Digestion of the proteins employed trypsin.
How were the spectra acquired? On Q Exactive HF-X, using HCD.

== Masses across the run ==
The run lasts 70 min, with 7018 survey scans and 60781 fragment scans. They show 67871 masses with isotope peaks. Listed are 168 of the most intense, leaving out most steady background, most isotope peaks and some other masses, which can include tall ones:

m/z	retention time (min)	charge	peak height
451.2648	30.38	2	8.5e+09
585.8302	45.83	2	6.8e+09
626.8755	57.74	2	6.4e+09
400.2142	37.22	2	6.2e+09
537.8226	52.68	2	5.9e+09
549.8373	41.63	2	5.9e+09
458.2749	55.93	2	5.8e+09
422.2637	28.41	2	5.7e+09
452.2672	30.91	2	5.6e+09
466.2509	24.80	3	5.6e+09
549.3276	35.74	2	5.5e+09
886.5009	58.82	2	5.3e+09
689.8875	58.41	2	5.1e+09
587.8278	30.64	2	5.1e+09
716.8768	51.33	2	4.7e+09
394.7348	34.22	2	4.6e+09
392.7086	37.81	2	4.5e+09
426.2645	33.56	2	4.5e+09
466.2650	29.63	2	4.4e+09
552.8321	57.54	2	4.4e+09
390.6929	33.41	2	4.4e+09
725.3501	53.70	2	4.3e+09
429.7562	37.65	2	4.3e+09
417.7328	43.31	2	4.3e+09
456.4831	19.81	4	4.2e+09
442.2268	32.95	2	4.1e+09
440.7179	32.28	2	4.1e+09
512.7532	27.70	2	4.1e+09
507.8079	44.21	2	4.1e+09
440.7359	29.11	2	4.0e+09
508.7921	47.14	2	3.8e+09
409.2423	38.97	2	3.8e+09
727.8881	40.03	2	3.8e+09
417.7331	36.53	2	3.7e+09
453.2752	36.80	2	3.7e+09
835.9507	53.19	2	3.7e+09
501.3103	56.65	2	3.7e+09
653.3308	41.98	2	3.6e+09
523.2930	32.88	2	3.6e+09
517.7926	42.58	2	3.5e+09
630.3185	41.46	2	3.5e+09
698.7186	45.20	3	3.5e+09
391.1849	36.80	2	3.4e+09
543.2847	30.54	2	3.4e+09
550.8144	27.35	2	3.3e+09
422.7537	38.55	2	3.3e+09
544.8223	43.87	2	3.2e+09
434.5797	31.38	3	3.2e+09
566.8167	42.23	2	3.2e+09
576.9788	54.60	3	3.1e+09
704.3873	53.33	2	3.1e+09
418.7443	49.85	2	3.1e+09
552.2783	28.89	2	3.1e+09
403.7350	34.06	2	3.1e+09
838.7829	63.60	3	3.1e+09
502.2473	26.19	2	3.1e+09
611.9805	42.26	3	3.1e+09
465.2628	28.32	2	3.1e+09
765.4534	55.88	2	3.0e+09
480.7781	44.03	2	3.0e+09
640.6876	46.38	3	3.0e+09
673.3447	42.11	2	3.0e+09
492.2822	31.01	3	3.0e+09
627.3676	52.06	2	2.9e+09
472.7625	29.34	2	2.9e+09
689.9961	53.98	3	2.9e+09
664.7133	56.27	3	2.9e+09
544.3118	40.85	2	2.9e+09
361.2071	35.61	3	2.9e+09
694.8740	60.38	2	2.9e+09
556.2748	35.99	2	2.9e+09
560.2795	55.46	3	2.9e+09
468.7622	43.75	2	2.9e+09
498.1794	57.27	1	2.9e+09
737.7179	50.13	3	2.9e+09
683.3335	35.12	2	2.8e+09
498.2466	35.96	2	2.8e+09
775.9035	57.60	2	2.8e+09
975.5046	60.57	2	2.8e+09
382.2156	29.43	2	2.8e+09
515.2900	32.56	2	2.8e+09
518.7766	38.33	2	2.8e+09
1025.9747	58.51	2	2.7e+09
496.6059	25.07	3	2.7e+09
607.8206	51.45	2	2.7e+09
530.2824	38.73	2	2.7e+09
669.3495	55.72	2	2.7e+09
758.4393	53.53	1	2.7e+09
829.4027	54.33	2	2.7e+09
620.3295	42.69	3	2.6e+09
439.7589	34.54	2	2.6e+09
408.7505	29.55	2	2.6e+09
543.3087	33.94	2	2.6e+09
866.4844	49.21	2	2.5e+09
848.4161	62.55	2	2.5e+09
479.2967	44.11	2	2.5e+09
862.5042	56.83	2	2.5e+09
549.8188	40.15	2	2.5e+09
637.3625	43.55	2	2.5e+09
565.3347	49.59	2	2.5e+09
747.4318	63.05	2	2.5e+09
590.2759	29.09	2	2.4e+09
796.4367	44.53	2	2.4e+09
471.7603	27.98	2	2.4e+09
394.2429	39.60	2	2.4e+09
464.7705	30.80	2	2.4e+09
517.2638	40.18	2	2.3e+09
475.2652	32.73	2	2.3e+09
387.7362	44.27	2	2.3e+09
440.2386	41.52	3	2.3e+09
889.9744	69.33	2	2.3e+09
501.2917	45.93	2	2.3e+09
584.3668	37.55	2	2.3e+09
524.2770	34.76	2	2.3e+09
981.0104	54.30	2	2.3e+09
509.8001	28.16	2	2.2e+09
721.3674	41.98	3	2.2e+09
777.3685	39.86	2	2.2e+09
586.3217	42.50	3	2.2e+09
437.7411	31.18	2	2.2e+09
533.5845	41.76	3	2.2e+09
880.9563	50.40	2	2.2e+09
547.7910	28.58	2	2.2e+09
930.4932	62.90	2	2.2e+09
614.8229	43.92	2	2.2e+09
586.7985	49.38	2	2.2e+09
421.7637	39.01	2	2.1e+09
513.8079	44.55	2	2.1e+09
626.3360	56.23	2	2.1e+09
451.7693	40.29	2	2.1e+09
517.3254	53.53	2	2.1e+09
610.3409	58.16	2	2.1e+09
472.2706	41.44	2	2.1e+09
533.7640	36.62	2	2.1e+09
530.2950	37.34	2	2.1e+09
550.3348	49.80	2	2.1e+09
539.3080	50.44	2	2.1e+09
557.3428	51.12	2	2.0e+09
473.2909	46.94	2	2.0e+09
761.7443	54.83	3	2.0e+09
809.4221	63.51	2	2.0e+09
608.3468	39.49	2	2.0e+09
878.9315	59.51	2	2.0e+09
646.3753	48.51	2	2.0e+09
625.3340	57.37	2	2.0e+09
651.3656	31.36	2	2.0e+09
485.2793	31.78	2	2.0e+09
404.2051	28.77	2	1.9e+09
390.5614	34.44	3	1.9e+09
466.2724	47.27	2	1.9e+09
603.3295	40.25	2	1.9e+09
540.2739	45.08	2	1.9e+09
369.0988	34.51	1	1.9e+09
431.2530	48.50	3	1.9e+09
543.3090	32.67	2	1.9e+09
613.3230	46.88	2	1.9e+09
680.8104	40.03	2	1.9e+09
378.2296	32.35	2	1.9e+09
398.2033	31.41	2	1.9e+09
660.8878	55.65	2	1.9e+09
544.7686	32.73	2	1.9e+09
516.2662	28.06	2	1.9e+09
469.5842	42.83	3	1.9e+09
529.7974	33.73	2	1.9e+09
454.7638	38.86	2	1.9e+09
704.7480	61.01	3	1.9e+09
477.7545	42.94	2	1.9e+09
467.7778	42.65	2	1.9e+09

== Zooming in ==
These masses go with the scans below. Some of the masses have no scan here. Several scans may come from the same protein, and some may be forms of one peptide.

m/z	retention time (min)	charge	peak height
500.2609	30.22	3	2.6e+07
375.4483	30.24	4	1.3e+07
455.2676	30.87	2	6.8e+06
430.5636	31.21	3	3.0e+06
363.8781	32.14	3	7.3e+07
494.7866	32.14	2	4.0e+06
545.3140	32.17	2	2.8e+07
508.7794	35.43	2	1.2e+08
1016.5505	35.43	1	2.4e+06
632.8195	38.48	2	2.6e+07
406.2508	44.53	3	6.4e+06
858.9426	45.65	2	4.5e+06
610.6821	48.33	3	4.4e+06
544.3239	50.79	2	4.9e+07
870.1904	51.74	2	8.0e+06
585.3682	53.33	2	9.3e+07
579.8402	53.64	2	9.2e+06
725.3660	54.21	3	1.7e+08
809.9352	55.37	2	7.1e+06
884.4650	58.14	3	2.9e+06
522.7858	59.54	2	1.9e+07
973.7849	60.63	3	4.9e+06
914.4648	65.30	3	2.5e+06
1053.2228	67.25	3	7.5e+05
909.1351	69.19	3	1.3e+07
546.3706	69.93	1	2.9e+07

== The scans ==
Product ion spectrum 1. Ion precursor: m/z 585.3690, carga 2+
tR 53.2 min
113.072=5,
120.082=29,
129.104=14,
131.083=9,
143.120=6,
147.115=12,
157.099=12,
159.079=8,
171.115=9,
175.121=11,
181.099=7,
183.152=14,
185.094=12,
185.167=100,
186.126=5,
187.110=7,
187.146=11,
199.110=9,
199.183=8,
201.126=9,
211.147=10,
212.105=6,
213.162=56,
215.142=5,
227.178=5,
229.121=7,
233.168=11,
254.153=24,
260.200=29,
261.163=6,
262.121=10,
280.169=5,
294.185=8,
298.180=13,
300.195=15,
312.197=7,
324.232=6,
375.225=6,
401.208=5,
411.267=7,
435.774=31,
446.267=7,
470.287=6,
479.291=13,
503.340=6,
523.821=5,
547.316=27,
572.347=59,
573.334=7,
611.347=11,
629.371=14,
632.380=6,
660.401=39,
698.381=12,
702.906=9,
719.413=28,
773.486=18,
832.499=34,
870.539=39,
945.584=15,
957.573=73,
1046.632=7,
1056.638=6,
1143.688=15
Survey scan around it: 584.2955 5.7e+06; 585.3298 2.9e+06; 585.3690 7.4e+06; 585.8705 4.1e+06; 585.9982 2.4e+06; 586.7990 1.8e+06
Fragment ions:
* 185.167 = a2+
* 957.573 = y9+
* 213.162 = b2+
* 660.401 = y6+
* 870.539 = y8+
* 435.774 = y8++
* 260.200 = y2+
* 547.316 = y5+
* 773.486 = y7+
* 300.195 = b3+
* 129.104 = y1-H2O+
* 183.152 = int(PI-CO)
* 298.180 = int(SPI)
* 479.291 = y9++
* 185.094 = int(SP)
* 147.115 = y1+
* 157.099 = int(SP-CO)
* 187.146 = int(LT-CO)
* 611.347 = int(PILTAD)
* 211.147 = int(PI)
* 201.126 = int(DL-CO)
* 199.183 = int(IL-CO)
* 187.110 = int(VS)
* 446.267 = y4+
* 229.121 = int(DL)
* 411.267 = int(SPIL)
* 470.287 = y9-H2O++
* 1056.638 = y10+
* 324.232 = int(PIL)
* 375.225 = y3+
* 215.142 = int(LT)
* 401.208 = int(LTAD)
* 280.169 = int(SPI-H2O)
* 227.178 = int(IL)
Suggested sequence: LVSPILTADLK [high, 99%]

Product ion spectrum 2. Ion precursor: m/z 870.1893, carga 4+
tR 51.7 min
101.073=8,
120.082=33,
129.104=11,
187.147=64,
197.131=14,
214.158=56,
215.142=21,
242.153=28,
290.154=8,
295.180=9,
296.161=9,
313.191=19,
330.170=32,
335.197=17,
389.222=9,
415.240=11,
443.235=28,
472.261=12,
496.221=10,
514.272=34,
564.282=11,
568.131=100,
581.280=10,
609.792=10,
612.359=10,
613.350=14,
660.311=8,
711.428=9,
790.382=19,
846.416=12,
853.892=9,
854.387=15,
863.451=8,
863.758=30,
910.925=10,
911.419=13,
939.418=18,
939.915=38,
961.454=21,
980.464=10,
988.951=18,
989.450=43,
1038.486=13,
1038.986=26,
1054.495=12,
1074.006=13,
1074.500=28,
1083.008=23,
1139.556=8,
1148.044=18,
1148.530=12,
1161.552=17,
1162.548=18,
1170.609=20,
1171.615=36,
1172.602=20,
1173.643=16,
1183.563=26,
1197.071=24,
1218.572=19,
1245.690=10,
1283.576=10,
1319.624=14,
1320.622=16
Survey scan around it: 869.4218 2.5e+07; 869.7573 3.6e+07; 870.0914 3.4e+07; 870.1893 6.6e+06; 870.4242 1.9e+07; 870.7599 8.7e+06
Fragment ions: none made
Suggested sequence: unassigned

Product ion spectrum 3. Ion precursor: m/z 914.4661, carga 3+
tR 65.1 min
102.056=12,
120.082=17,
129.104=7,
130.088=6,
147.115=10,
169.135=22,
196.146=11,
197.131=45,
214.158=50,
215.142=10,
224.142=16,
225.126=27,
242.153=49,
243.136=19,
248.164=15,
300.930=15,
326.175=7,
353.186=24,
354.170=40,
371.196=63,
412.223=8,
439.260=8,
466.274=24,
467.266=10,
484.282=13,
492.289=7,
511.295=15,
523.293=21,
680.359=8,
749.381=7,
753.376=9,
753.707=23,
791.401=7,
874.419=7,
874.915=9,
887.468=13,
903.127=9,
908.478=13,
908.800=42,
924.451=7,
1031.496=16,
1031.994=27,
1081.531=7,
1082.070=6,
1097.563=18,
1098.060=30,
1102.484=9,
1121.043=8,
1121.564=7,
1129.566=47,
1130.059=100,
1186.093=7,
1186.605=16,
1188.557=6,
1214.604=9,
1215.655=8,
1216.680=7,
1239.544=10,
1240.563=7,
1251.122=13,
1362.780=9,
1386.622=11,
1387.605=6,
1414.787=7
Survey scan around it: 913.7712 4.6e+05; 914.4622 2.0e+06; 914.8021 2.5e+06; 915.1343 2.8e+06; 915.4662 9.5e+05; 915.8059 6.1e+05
Fragment ions:
* 1130.059 = y19++ M+1
* 371.196 = b3+
* 214.158 = a2+
* 242.153 = b2+
* 1129.566 = y19++
* 197.131 = int(PV)
* 354.170 = b3-NH3+
* 1098.060 = y19-CH4SO++ M+1
* 225.126 = b2-NH3+
* 1031.994 = y17++ M+1
* 353.186 = b3-H2O+
* 466.274 = b4-H2O+
* 169.135 = int(PV-CO)
* 523.293 = y4+
* 243.136 = int(LE)
* 1097.563 = y19-CH4SO++
* 120.082 = immonium F
* 224.142 = b2-H2O+
* 1031.496 = y17++
* 1186.605 = y20++ M+1
* 511.295 = int(PVSQV)
* 248.164 = y2+
* 484.282 = b4+
* 102.056 = immonium E
* 1386.622 = y11+
* 215.142 = int(TI)
* 147.115 = y1+
* 1239.544 = y10+
* 874.915 = y14++ M+1
* 1102.484 = y9+
* 1121.043 = y19-NH3++
* 412.223 = int(PVSQ)
* 439.260 = int(ELPV)
* 129.104 = y1-H2O+
* 1186.093 = y20++
* 874.419 = y14++
* 130.088 = y1-NH3+
Suggested sequence: QLELPVSQVFTIFHSEM[+15.9949]TDFQTK [high, 99%]

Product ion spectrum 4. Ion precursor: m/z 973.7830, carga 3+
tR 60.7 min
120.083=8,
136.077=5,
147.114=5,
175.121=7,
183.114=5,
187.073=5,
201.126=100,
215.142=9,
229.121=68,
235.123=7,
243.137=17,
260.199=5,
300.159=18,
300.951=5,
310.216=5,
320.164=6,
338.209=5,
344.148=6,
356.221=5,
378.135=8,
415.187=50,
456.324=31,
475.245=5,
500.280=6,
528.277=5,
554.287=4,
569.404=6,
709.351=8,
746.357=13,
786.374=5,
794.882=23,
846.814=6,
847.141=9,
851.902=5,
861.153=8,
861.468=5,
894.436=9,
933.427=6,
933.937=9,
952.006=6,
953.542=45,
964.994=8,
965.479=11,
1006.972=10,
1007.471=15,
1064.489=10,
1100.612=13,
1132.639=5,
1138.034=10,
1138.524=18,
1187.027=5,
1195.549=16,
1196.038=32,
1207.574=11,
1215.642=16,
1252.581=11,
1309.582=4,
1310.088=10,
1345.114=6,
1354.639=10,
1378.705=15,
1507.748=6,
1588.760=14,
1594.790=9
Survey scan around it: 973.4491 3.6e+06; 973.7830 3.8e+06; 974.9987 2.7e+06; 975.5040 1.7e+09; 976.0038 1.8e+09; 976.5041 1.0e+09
Fragment ions:
* 201.126 = a2+
* 229.121 = b2+
* 415.187 = b4+
* 794.882 = y13++
* 300.159 = b3+
* 1007.471 = y16++ M+1
* 1588.760 = y13+
* 746.357 = y12++
* 965.479 = y8+
* 1207.574 = y10+
* 1064.489 = y17++
* 1310.088 = y21++ M+1
* 1354.639 = y11+
* 1006.972 = y16++
* 894.436 = y7+
* 378.135 = int(DFD)
* 120.083 = immonium F
* 709.351 = y5+
* 175.121 = y1+
* 235.123 = int(PH)
* 500.280 = a5+
* 344.148 = int(DID)
* 1345.114 = y22++
* 528.277 = b5+
* 851.902 = y14++
* 1187.027 = y19-NH3++
* 136.077 = immonium Y
* 475.245 = y3+
* 786.374 = y13-NH3++
* 187.073 = int(AD)
* 1309.582 = y21++
Suggested sequence: DIADIDFDFYNPHFNQAGQSFNWR via the M+2 peak [fairly high, 95%]

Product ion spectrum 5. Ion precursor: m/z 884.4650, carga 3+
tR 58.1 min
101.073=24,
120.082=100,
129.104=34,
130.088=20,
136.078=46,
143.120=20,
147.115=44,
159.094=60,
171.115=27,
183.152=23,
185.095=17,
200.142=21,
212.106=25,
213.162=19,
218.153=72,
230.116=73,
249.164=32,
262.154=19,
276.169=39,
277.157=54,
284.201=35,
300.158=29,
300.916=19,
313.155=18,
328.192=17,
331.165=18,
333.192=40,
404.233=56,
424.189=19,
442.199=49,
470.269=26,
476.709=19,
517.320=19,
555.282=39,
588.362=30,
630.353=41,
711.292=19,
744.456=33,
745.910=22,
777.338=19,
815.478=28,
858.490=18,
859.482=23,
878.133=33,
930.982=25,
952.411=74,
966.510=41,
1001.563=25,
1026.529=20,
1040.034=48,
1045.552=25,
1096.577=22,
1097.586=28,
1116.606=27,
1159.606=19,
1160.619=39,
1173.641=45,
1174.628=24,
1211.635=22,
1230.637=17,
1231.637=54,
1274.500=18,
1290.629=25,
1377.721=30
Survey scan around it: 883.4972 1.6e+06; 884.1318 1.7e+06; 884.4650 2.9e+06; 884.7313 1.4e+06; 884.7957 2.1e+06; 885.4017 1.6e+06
Fragment ions:
* 120.082 = immonium F
* 230.116 = b2+
* 218.153 = y2+
* 159.094 = immonium W
* 1231.637 = y11+
* 442.199 = b4-NH3+
* 1040.034 = y19++
* 147.115 = y1+
* 630.353 = y6+
* 966.510 = y18++
* 555.282 = b5-NH3+
* 1160.619 = y21++
* 129.104 = y1-H2O+
* 878.133 = prec-H2O+++
* 815.478 = y8+
* 1001.563 = y9+
* 212.106 = b2-H2O+
* 930.982 = y17++
* 101.073 = a1+
* 1096.577 = y20++
* 200.142 = y2-H2O+
* 130.088 = y1-NH3+
* 1159.606 = b21++
* 331.165 = b3+
* 313.155 = b3-H2O+
Suggested sequence: QTTQLFASVDNTLTEWGKPTVN[+0.9840]AK via the M+1 peak [fairly high, 85%]

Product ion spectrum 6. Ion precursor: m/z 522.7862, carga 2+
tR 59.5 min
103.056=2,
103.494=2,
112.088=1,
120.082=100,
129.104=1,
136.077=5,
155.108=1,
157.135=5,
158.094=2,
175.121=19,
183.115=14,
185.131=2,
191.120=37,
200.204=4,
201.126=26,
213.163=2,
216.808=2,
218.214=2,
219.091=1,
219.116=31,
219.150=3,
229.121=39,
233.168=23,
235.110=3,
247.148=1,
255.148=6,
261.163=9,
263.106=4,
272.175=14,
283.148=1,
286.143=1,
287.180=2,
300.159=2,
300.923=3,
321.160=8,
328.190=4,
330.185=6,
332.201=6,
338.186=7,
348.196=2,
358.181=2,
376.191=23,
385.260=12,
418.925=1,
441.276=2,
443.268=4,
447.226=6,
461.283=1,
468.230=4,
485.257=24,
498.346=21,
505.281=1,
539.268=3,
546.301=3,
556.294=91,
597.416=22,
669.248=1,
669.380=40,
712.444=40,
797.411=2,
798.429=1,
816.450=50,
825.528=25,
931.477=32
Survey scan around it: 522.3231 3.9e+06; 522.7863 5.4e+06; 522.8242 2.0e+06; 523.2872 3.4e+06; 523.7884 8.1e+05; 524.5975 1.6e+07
Fragment ions:
* 120.082 = immonium F
* 556.294 = y4+
* 816.450 = y6+
* 669.380 = y5+
* 229.121 = b2+
* 931.477 = y7+
* 201.126 = a2+
* 485.257 = y3+
* 233.168 = int(FL-CO)
* 376.191 = b3+
* 175.121 = y1+
* 261.163 = int(FL)
* 321.160 = y2-NH3+
* 338.186 = y2+
* 136.077 = immonium Y
* 157.135 = int(LA-CO)
* 263.106 = int(DF)
* 468.230 = y3-NH3+
* 539.268 = y4-NH3+
* 235.110 = int(DF-CO)
* 358.181 = b3-H2O+
* 185.131 = int(LA)
* 158.094 = y1-NH3+
* 348.196 = a3+
* 112.088 = immonium R-NH3
Suggested sequence: LDFLAFYR [high, 99%]
Another precursor seems to contribute: AFIDVLIPR, 2+, precursor 522.32. Ions: b2+ 219.116, y2+ 272.175, b3+ 332.201, y3+ 385.260, b4+ 447.226, y4+ 498.346, b5+ 546.301, y5+ 597.416, y6+ 712.444, y7+ 825.528

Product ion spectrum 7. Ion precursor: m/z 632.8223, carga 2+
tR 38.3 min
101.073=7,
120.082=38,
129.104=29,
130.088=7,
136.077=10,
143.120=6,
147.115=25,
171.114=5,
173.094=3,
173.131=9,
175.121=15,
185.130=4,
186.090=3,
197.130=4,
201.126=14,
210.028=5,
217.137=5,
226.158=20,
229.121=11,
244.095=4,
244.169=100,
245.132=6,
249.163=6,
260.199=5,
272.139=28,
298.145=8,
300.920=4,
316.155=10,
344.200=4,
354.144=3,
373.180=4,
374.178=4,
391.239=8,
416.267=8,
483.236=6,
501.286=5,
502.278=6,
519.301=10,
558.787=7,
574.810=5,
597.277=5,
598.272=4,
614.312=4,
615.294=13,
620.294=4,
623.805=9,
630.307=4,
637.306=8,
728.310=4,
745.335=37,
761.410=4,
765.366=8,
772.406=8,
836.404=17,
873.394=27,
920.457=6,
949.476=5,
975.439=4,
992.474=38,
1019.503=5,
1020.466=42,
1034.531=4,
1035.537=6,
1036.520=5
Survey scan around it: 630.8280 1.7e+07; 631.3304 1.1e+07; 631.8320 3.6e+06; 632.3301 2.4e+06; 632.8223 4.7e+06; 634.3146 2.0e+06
Fragment ions:
* 836.404 = y7+
* 175.121 = y1+
* 201.126 = a2+
* 229.121 = b2+
* 316.155 = b3+
* 637.306 = y5+
* 298.145 = b3-H2O+
* 772.406 = y7-CH4SO+
* 765.366 = y6+
* 101.073 = immonium Q
* 1019.503 = y9-NH3+
* 1036.520 = y9+
* 374.178 = y6-H2O++
Suggested sequence: LDSIAQSDM[+15.9949]LR [fairly high, 95%]
Another precursor seems to contribute: RDPNFDQFPK, 2+, precursor 632.31. Ions: y1+ 147.115, y2+ 244.169, b2+ 272.139, y3+ 391.239, b4+ 483.236, y4+ 519.301, b5+ 630.307, b6+ 745.335, b7+ 873.394, b8+ 1020.466

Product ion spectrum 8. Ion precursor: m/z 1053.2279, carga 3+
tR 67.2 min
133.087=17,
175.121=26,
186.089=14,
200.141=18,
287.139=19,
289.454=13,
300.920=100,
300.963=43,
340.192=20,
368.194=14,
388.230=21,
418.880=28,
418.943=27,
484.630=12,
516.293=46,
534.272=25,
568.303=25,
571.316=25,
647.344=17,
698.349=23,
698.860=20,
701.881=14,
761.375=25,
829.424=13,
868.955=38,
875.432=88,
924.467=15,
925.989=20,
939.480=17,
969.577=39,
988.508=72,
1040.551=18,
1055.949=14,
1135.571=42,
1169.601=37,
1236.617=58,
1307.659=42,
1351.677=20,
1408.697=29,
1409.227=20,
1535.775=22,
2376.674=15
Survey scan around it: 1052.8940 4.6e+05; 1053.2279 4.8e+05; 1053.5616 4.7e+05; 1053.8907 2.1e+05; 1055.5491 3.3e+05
Fragment ions: none made
Suggested sequence: no peptide assigned

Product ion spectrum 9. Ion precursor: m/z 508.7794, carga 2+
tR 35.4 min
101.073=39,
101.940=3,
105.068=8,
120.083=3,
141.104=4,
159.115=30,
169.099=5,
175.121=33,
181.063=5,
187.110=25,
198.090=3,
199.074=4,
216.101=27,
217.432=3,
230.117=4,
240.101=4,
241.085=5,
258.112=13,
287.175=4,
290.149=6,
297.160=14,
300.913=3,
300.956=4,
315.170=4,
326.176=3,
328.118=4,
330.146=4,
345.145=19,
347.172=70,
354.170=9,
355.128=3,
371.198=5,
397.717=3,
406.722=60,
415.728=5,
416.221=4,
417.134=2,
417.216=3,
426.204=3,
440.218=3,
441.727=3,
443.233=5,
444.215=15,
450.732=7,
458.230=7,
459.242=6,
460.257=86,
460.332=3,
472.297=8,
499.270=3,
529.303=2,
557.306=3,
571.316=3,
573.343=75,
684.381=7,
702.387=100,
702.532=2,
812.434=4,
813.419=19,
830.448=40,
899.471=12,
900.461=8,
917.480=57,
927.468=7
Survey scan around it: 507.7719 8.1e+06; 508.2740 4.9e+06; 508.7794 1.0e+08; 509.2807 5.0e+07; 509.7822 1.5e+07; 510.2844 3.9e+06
Fragment ions:
* 702.387 = y6+
* 460.257 = y4+
* 573.343 = y5+
* 347.172 = y3+
* 406.722 = y7-H2O++
* 917.480 = y8+
* 830.448 = y7+
* 101.073 = immonium Q
* 175.121 = y1+
* 159.115 = a2+
* 216.101 = int(SQ)
* 187.110 = b2+
* 345.145 = int(SQE)
* 813.419 = y7-NH3+
* 444.215 = b4+
* 297.160 = b3-H2O+
* 258.112 = int(QE)
* 899.471 = y8-H2O+
* 900.461 = y8-NH3+
* 684.381 = y6-H2O+
* 458.230 = int(SQEI)
* 450.732 = y8-NH3++
* 459.242 = y8++
* 290.149 = y2+
* 169.099 = b2-H2O+
* 443.233 = y4-NH3+
* 415.728 = y7++
* 371.198 = int(QEI)
* 315.170 = b3+
* 330.146 = y3-NH3+
* 287.175 = y5++
* 240.101 = int(QE-H2O)
* 812.434 = y7-H2O+
* 416.221 = a4+
* 230.117 = int(QE-CO)
* 198.090 = int(SQ-H2O)
* 557.306 = b5+
* 426.204 = b4-H2O+
* 529.303 = a5+
Suggested sequence: VSQEILGDR [high, 99%]

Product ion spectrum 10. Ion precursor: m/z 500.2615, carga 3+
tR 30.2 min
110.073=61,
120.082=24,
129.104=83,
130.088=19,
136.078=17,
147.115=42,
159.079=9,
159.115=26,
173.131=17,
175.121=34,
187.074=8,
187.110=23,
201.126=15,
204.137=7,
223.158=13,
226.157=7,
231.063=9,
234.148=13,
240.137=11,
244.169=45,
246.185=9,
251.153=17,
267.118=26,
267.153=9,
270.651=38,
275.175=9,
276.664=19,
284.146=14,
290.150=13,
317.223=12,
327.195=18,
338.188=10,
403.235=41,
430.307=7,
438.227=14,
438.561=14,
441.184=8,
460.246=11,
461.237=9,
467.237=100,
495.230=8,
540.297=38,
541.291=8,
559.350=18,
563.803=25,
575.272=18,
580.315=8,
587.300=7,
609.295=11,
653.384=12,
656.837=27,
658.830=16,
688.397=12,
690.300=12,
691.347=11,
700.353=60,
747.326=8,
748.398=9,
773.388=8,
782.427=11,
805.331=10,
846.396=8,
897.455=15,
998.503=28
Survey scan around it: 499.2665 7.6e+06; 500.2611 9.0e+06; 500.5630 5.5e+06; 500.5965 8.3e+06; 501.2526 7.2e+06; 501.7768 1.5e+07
Fragment ions:
* 467.237 = y12+++
* 110.073 = immonium H
* 700.353 = y12++
* 403.235 = y3+
* 540.297 = y4+
* 270.651 = y4++
* 175.121 = y1+
* 998.503 = y8+
* 656.837 = y11++
* 159.115 = a2+
* 563.803 = y9++
* 187.110 = b2+
* 327.195 = y5++
* 897.455 = y7+
* 438.561 = y11+++ M+1
* 438.227 = y11+++
* 290.150 = y2+
* 653.384 = y5+
* 691.347 = y12-H2O++
* 782.427 = y6+
* 495.230 = int(DELH)
* 846.396 = b8+
Suggested sequence: VSGEKTDELHIDR [high, 99%]

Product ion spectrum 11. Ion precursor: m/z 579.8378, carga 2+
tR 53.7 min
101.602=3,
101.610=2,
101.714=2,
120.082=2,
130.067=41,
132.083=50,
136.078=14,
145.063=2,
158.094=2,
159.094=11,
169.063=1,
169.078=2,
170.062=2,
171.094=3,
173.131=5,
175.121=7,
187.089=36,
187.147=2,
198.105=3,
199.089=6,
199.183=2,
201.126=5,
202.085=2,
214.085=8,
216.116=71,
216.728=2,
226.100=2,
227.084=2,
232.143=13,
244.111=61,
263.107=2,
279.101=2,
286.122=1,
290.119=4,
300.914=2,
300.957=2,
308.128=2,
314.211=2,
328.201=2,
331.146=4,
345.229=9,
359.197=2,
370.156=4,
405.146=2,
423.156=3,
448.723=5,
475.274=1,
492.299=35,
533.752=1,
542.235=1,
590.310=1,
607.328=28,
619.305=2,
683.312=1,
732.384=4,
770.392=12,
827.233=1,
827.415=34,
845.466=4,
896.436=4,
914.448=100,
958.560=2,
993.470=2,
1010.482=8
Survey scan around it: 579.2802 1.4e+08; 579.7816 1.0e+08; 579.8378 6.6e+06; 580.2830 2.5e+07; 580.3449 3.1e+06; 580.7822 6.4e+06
Fragment ions: none made
Suggested sequence: no confident match

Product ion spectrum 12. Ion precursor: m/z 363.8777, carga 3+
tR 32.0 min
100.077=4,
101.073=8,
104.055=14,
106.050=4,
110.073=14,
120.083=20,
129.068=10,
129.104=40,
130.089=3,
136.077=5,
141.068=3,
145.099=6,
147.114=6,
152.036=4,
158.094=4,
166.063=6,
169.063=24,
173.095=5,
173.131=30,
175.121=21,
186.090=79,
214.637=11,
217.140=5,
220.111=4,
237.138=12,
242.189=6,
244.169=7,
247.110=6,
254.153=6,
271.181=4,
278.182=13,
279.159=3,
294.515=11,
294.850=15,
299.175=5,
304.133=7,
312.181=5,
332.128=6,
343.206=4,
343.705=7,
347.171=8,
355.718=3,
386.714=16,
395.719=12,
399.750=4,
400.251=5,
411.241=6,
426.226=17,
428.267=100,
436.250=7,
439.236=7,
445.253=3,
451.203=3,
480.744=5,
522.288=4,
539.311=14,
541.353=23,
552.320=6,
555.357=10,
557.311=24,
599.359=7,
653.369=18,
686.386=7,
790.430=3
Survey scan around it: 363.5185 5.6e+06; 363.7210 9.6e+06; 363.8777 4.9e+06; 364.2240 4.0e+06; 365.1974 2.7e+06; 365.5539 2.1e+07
Fragment ions:
* 173.131 = a2+
* 175.121 = y1+
* 653.369 = y5+
* 386.714 = y6-H2O++
* 110.073 = immonium H
* 395.719 = y6++
* 439.236 = y3+
* 436.250 = y7-H2O++
* 552.320 = y4+
* 136.077 = immonium Y
* 158.094 = y1-NH3+
* 445.253 = y7++
* 790.430 = y6+
Suggested sequence: TVVHTITYR [high, 99%]

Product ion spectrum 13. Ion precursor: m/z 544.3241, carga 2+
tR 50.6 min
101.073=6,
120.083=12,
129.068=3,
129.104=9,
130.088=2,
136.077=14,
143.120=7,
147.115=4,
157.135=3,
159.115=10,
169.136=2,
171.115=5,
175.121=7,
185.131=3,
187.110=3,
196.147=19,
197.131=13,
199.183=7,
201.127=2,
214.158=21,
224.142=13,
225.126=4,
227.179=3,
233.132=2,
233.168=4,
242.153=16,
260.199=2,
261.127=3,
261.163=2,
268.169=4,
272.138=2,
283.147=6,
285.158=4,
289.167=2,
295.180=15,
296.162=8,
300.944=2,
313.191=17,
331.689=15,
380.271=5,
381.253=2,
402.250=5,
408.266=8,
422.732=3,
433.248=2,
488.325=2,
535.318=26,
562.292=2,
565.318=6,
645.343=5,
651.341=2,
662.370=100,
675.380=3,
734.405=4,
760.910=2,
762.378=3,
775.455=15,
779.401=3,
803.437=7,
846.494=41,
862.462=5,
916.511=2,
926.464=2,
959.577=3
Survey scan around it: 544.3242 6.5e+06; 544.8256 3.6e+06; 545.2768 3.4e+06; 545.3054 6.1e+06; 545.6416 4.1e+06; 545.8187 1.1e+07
Fragment ions:
* 662.370 = y5+
* 846.494 = y7+
* 535.318 = prec-H2O++
* 214.158 = a2+
* 313.191 = b3+
* 242.153 = b2+
* 295.180 = b3-H2O+
* 331.689 = y5++
* 775.455 = y6+
* 136.077 = immonium Y
* 224.142 = b2-H2O+
* 296.162 = b3-NH3+
* 408.266 = b4-H2O+
* 175.121 = y1+
* 565.318 = y4+
* 101.073 = a1+
* 645.343 = y5-NH3+
* 402.250 = y3+
* 225.126 = b2-NH3+
* 157.135 = int(LA-CO)
* 959.577 = y8+
* 261.127 = int(PY)
* 185.131 = int(LA)
* 289.167 = y2+
* 233.132 = int(PY-CO)
* 272.138 = y2-NH3+
Suggested sequence: QLALPYINR [high, 99%]

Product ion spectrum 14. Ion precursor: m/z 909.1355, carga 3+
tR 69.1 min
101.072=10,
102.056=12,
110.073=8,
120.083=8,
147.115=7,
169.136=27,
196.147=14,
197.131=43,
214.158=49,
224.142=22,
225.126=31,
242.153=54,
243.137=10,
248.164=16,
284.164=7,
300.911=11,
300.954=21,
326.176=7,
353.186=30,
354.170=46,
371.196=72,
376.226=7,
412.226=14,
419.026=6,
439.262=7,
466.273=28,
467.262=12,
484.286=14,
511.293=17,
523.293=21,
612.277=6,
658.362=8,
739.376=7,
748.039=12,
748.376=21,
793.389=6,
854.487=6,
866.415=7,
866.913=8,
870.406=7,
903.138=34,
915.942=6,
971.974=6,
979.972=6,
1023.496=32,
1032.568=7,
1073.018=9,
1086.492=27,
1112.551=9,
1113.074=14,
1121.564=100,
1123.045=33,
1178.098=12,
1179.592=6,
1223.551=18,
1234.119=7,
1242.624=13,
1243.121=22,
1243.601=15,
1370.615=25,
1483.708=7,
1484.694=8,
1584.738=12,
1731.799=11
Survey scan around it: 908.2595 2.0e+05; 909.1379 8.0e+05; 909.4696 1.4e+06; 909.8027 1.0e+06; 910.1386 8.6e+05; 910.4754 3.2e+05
Compared with scan 3, this peptide measures about 15.99 Da lighter. The peaks in common include scan 3's b2+, b3+, b4+, y1+, y2+ and y4+. Shifted by that mass, divided by the ion's charge: that scan's y9+ to 1086.492, y10+ to 1223.551, y11+ to 1370.615, y14++ to 866.415, y17++ to 1023.496.
Fragment ions:
* 1121.564 = y19++
* 371.196 = b3+
* 242.153 = b2+
* 214.158 = a2+
* 354.170 = b3-NH3+
* 197.131 = int(PV)
* 903.138 = prec-H2O+++
* 1023.496 = y17++
* 225.126 = b2-NH3+
* 353.186 = b3-H2O+
* 466.273 = b4-H2O+
* 1086.492 = y9+
* 169.136 = int(PV-CO)
* 1370.615 = y11+
* 224.142 = b2-H2O+
* 1243.121 = y21++ M+1
* 523.293 = y4+
* 1223.551 = y10+
* 511.293 = int(PVSQV)
* 248.164 = y2+
* 412.226 = int(PVSQ)
* 484.286 = b4+
* 1242.624 = y21++
* 1178.098 = y20++
* 467.262 = b4-NH3+
* 102.056 = immonium E
* 1584.738 = y13+
* 1731.799 = y14+
* 101.072 = a1+
* 243.137 = int(LE)
* 1112.551 = y19-H2O++
* 1073.018 = y18++
* 658.362 = int(PVSQVF)
* 120.083 = immonium F
* 110.073 = immonium H
* 866.913 = y14++ M+1
* 147.115 = y1+
* 284.164 = int(PVS)
* 1234.119 = y21-NH3++
* 376.226 = y3+
* 866.415 = y14++
* 739.376 = y6+
* 1483.708 = y12+
* 439.262 = int(ELPV)
* 870.406 = y7+
* 979.972 = y16++
* 612.277 = y10++
* 915.942 = y15++
Suggested sequence: QLELPVSQVFTIFHSEMTDFQTK [high, 99%]

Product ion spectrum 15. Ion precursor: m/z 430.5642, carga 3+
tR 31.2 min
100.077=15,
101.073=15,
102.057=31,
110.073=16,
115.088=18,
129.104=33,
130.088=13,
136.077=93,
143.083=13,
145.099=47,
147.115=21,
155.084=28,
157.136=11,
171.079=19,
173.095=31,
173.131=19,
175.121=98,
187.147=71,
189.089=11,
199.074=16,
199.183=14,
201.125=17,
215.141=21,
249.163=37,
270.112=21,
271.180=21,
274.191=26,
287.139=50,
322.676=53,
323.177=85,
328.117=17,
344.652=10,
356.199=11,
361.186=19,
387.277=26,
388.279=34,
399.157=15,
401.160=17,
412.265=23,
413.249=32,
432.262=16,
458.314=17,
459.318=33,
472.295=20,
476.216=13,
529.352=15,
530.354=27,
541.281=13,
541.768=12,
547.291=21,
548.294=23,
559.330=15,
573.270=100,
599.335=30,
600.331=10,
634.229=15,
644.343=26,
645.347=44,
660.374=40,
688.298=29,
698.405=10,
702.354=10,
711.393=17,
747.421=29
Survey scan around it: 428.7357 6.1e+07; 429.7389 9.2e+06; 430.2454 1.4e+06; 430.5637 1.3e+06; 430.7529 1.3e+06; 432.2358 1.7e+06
Fragment ions:
* 175.121 = y1+
* 136.077 = immonium Y
* 249.163 = a2+
* 599.335 = y5+
* 110.073 = immonium H
* 698.405 = y6+
Suggested sequence: YLNGGSVSVHTR [fairly high, 90%]

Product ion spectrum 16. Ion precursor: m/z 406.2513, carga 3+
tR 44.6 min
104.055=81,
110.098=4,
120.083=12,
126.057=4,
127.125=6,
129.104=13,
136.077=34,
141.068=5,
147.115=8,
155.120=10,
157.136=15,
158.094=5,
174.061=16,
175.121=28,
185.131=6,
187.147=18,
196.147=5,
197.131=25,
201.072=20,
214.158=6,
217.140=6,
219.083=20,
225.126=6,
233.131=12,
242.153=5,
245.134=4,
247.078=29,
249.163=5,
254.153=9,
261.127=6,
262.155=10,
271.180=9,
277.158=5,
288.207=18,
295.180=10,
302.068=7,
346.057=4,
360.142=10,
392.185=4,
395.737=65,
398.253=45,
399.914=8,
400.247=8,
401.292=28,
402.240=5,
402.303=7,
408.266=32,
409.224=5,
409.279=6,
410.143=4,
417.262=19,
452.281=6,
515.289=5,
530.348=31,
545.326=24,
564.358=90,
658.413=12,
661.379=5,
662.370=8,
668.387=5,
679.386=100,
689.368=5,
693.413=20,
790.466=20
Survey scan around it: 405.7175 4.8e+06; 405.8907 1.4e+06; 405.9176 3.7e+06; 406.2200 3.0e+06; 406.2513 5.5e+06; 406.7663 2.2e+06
Fragment ions:
* 395.737 = y6++
* 136.077 = immonium Y
* 408.266 = b4-H2O+
* 530.348 = y4+
* 790.466 = y6+
* 693.413 = y5+
* 417.262 = y3+
* 129.104 = y1-H2O+
* 295.180 = b3-H2O+
* 400.247 = prec-H2O+++ M+1
* 147.115 = y1+
* 399.914 = prec-H2O+++
* 214.158 = a2+
* 225.126 = b2-NH3+
* 452.281 = y7++
* 668.387 = b6-H2O+
* 242.153 = b2+
Suggested sequence: QLALPYINRK via the M+1 peak [high, 99%]

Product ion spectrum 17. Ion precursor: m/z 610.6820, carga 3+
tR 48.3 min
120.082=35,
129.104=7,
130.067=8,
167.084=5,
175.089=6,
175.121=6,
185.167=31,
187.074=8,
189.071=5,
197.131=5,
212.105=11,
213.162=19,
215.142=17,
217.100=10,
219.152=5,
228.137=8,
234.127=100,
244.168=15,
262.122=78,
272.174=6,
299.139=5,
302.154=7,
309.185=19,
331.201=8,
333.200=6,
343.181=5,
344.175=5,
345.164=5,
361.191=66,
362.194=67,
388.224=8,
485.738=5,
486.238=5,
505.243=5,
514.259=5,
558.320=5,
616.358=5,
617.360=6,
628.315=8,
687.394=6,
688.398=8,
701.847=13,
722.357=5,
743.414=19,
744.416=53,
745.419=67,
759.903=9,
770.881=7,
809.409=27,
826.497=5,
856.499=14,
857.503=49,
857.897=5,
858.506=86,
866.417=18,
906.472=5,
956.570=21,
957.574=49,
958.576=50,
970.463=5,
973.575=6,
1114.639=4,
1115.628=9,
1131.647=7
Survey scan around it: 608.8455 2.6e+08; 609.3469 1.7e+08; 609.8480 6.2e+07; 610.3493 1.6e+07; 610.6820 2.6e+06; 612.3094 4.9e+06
Fragment ions:
* 120.082 = immonium F
* 185.167 = a2+
* 213.162 = b2+
* 759.903 = y14++
* 1131.647 = y10+
* 973.575 = y8+
* 175.121 = y1+
* 272.174 = y2+
* 826.497 = y7+
Suggested sequence: IVVGAMQSAFALNQKPR [fairly high, 90%]

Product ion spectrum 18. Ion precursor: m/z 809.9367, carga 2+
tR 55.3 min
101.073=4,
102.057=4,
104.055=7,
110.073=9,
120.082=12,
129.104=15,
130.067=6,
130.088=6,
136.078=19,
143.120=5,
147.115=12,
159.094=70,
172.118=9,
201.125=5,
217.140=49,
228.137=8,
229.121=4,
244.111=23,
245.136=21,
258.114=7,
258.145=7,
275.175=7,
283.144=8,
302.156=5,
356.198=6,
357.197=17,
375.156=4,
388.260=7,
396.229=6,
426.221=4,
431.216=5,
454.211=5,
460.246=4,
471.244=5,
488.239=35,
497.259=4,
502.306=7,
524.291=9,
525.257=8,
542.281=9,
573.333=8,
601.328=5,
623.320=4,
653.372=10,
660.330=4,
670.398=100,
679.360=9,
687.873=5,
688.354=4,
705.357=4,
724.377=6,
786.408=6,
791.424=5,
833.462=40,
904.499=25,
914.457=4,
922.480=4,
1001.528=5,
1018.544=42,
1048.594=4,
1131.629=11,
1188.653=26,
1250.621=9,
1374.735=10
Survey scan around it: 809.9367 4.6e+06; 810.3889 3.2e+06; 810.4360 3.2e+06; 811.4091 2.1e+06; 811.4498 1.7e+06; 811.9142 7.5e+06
Fragment ions:
* 670.398 = y6+
* 159.094 = immonium W
* 217.140 = a2+
* 1018.544 = y9+
* 833.462 = y7+
* 488.239 = b4+
* 1188.653 = y11+
* 904.499 = y8+
* 244.111 = int(WG)
* 245.136 = b2+
* 136.078 = immonium Y
* 357.197 = int(IWG)
* 129.104 = y1-H2O+
* 147.115 = y1+
* 1131.629 = y10+
* 653.372 = y6-NH3+
* 1374.735 = y12+
* 524.291 = int(PANLQ)
* 679.360 = y12-NH3++
* 283.144 = int(PAN)
* 573.333 = a5+
* 228.137 = int(LN)
* 502.306 = y4+
* 275.175 = y2+
* 104.055 = immonium M
* 388.260 = y3+
* 396.229 = int(PANL)
* 356.198 = int(NLQ)
* 786.408 = b7+
* 130.088 = y1-NH3+
* 471.244 = int(WGLN)
* 431.216 = b3+
* 601.328 = b5+
* 687.873 = y12++
* 101.073 = immonium Q
* 460.246 = a4+
Suggested sequence: MIWGLNAYPANLQK [high, 99%]

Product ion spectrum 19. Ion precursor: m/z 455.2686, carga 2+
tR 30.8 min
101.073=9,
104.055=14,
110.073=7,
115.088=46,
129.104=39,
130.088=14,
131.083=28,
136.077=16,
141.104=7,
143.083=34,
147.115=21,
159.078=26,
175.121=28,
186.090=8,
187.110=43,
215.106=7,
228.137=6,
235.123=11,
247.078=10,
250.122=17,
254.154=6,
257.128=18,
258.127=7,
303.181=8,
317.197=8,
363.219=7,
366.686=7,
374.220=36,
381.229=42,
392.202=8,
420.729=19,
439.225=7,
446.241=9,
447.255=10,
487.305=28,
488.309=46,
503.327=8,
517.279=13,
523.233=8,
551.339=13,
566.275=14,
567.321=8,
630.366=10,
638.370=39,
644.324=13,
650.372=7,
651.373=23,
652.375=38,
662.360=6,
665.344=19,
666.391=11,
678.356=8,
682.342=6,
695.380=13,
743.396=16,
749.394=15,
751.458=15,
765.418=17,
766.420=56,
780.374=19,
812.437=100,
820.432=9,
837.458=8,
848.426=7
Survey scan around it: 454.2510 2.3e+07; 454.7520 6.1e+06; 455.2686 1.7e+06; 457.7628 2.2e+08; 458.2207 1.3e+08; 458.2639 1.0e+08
Fragment ions:
* 381.229 = y3+
* 638.370 = y6+
* 129.104 = y1-H2O+
* 131.083 = a2+
* 159.078 = b2+
* 147.115 = y1+
* 751.458 = y7+
* 130.088 = y1-NH3+
* 551.339 = y5+
* 363.219 = y3-H2O+
* 110.073 = immonium H
* 254.154 = b3-H2O+
Suggested sequence: SALSGIPHK [high, 99%]
Another precursor seems to contribute: AANYLAQR, 2+, precursor 453.75. Ions: b2+ 143.083, y1+ 175.121, b3+ 257.128, y2+ 303.181, y3+ 374.220, y4+ 487.305, y5+ 650.372

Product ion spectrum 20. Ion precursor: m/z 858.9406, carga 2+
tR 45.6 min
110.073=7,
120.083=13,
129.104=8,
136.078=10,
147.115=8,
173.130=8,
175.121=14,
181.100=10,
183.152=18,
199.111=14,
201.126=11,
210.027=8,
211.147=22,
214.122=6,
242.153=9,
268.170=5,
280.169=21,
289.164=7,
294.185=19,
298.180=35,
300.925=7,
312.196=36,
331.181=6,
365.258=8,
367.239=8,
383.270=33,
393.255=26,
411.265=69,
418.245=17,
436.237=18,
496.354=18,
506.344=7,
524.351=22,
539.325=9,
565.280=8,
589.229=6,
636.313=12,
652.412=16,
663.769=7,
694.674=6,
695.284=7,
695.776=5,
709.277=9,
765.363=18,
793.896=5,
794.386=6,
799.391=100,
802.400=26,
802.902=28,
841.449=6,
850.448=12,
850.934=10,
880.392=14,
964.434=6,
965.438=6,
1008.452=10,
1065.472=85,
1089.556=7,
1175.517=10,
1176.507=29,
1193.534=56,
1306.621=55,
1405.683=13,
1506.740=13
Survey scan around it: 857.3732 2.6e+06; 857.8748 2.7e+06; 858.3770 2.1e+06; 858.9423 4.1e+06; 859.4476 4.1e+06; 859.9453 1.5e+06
Fragment ions:
* 1065.472 = y9+
* 411.265 = b4+
* 1193.534 = y10+
* 1306.621 = y11+
* 312.196 = b3+
* 298.180 = int(PTV)
* 383.270 = a4+
* 1176.507 = y10-NH3+
* 802.902 = y14++ M+1
* 393.255 = b4-H2O+
* 802.400 = y14++
* 524.351 = b5+
* 211.147 = b2+
* 280.169 = int(PTV-H2O)
* 294.185 = b3-H2O+
* 183.152 = a2+
* 436.237 = y3+
* 496.354 = a5+
* 765.363 = y6+
* 652.412 = b6+
* 199.111 = int(PT)
* 880.392 = y7+
* 175.121 = y1+
* 1405.683 = y12+
* 120.083 = immonium F
* 1506.740 = y13+
* 636.313 = y5+
* 201.126 = int(TV)
* 1008.452 = y8+
* 181.100 = int(PT-H2O)
* 1175.517 = y10-H2O+
* 539.325 = int(PTVIQ)
* 242.153 = int(IQ)
* 565.280 = y4+
* 173.130 = int(TV-CO)
* 506.344 = b5-H2O+
* 289.164 = y2+
Suggested sequence: LPTVIQGQDEAEFNR [high, 99%]

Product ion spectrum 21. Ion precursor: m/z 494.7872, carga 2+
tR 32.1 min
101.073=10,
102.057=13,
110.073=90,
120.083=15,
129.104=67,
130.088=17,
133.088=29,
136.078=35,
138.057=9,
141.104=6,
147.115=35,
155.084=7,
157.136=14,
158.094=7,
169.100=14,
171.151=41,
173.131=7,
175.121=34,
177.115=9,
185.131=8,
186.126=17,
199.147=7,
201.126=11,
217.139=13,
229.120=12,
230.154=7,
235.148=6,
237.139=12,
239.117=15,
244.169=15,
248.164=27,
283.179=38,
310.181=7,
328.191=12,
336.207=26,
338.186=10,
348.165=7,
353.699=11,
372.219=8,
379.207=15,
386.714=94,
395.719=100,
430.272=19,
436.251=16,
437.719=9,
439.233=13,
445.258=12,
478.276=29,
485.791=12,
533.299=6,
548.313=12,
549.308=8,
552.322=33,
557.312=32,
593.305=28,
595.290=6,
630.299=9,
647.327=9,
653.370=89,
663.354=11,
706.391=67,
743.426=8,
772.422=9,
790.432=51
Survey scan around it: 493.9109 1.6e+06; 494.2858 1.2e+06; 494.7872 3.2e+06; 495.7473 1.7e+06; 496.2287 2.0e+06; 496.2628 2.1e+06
Compared with scan 12, this peptide measures about 101.05 Da lighter. The two peak together, so the shorter may have broken off the longer in the ion source. The peaks in common include that scan's y1+, y3+, y4+, y5+, y6+, y6++ and y7++.
Fragment ions:
* 395.719 = y6++
* 386.714 = y6-H2O++
* 110.073 = immonium H
* 653.370 = y5+
* 790.432 = y6+
* 171.151 = a2+
* 136.078 = immonium Y
* 175.121 = y1+
* 552.322 = y4+
* 336.207 = b3+
* 436.251 = y7-H2O++
* 239.117 = int(HT)
* 439.233 = y3+
* 445.258 = y7++
* 237.139 = int(VH)
* 338.186 = y2+
* 772.422 = y6-H2O+
* 199.147 = b2+
* 158.094 = y1-NH3+
Suggested sequence: VVHTITYR [high, 99%]

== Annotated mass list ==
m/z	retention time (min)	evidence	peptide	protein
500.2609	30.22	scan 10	VSGEKTDELHIDR	Nitrate ABC transporter ATPase (A0AB35FXN2)
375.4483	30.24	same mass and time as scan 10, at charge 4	VSGEKTDELHIDR	Nitrate ABC transporter ATPase (A0AB35FXN2)
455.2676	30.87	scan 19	SALSGIPHK	LacI family DNA-binding transcriptional regulator (A0AB35FX72)
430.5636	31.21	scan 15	YLNGGSVSVHTR	LacI family DNA-binding transcriptional regulator (A0AB35FX72)
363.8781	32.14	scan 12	TVVHTITYR	a variant or close relative of Nitrate ABC transporter ATPase (A0AB35FXN2)
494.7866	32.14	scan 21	VVHTITYR	a variant or close relative of Nitrate ABC transporter ATPase (A0AB35FXN2)
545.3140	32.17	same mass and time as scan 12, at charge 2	TVVHTITYR	a variant or close relative of Nitrate ABC transporter ATPase (A0AB35FXN2)
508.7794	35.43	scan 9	VSQEILGDR	Nitrate ABC transporter ATPase (A0AB35FXN2)
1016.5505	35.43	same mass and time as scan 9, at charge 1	VSQEILGDR	Nitrate ABC transporter ATPase (A0AB35FXN2)
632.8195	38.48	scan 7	LDSIAQSDM[+15.9949]LR	LacI family DNA-binding transcriptional regulator (A0AB35FX72)
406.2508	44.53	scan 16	QLALPYINRK via the M+1 peak	Nitrate ABC transporter ATPase (A0AB35FXN2)
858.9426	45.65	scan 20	LPTVIQGQDEAEFNR	LacI family DNA-binding transcriptional regulator (A0AB35FX72)
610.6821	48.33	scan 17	IVVGAMQSAFALNQKPR	LacI family DNA-binding transcriptional regulator (A0AB35FX72)
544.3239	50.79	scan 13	QLALPYINR	Nitrate ABC transporter ATPase (A0AB35FXN2)
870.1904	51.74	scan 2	no label	-
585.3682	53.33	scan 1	LVSPILTADLK	Nitrate ABC transporter ATPase (A0AB35FXN2)
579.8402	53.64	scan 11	no label	-
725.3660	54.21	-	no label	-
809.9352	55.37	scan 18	MIWGLNAYPANLQK	Phosphoesterase (A0AB35FWZ8)
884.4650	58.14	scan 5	QTTQLFASVDNTLTEWGKPTVN[+0.9840]AK via the M+1 peak	Nitrate ABC transporter ATPase (A0AB35FXN2)
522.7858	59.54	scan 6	LDFLAFYR	Phosphoesterase (A0AB35FWZ8)
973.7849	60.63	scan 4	DIADIDFDFYNPHFNQAGQSFNWR via the M+2 peak	Phosphoesterase (A0AB35FWZ8)
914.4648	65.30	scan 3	QLELPVSQVFTIFHSEM[+15.9949]TDFQTK	Nitrate ABC transporter ATPase (A0AB35FXN2)
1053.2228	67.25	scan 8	no label	-
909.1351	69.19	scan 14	QLELPVSQVFTIFHSEMTDFQTK	Nitrate ABC transporter ATPase (A0AB35FXN2)
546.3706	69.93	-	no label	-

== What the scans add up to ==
- Scans 1, 3, 5, 9, 10, 12, 13, 14, 16 and 21: 9 peptides of Nitrate ABC transporter ATPase (KII88_02730, A0AB35FXN2) or of its close relatives.
- Scans 4, 6 and 18: 3 peptides of Phosphoesterase (KII88_00630, A0AB35FWZ8). These scans cover residues 6-13, 45-68 and 125-138 of its 148 residues.
- Scans 7, 15, 17, 19 and 20: 5 peptides of LacI family DNA-binding transcriptional regulator (KII88_00995, A0AB35FX72). These scans cover residues 24-35, 71-81, 139-153, 200-208 and 242-258 of its 320 residues.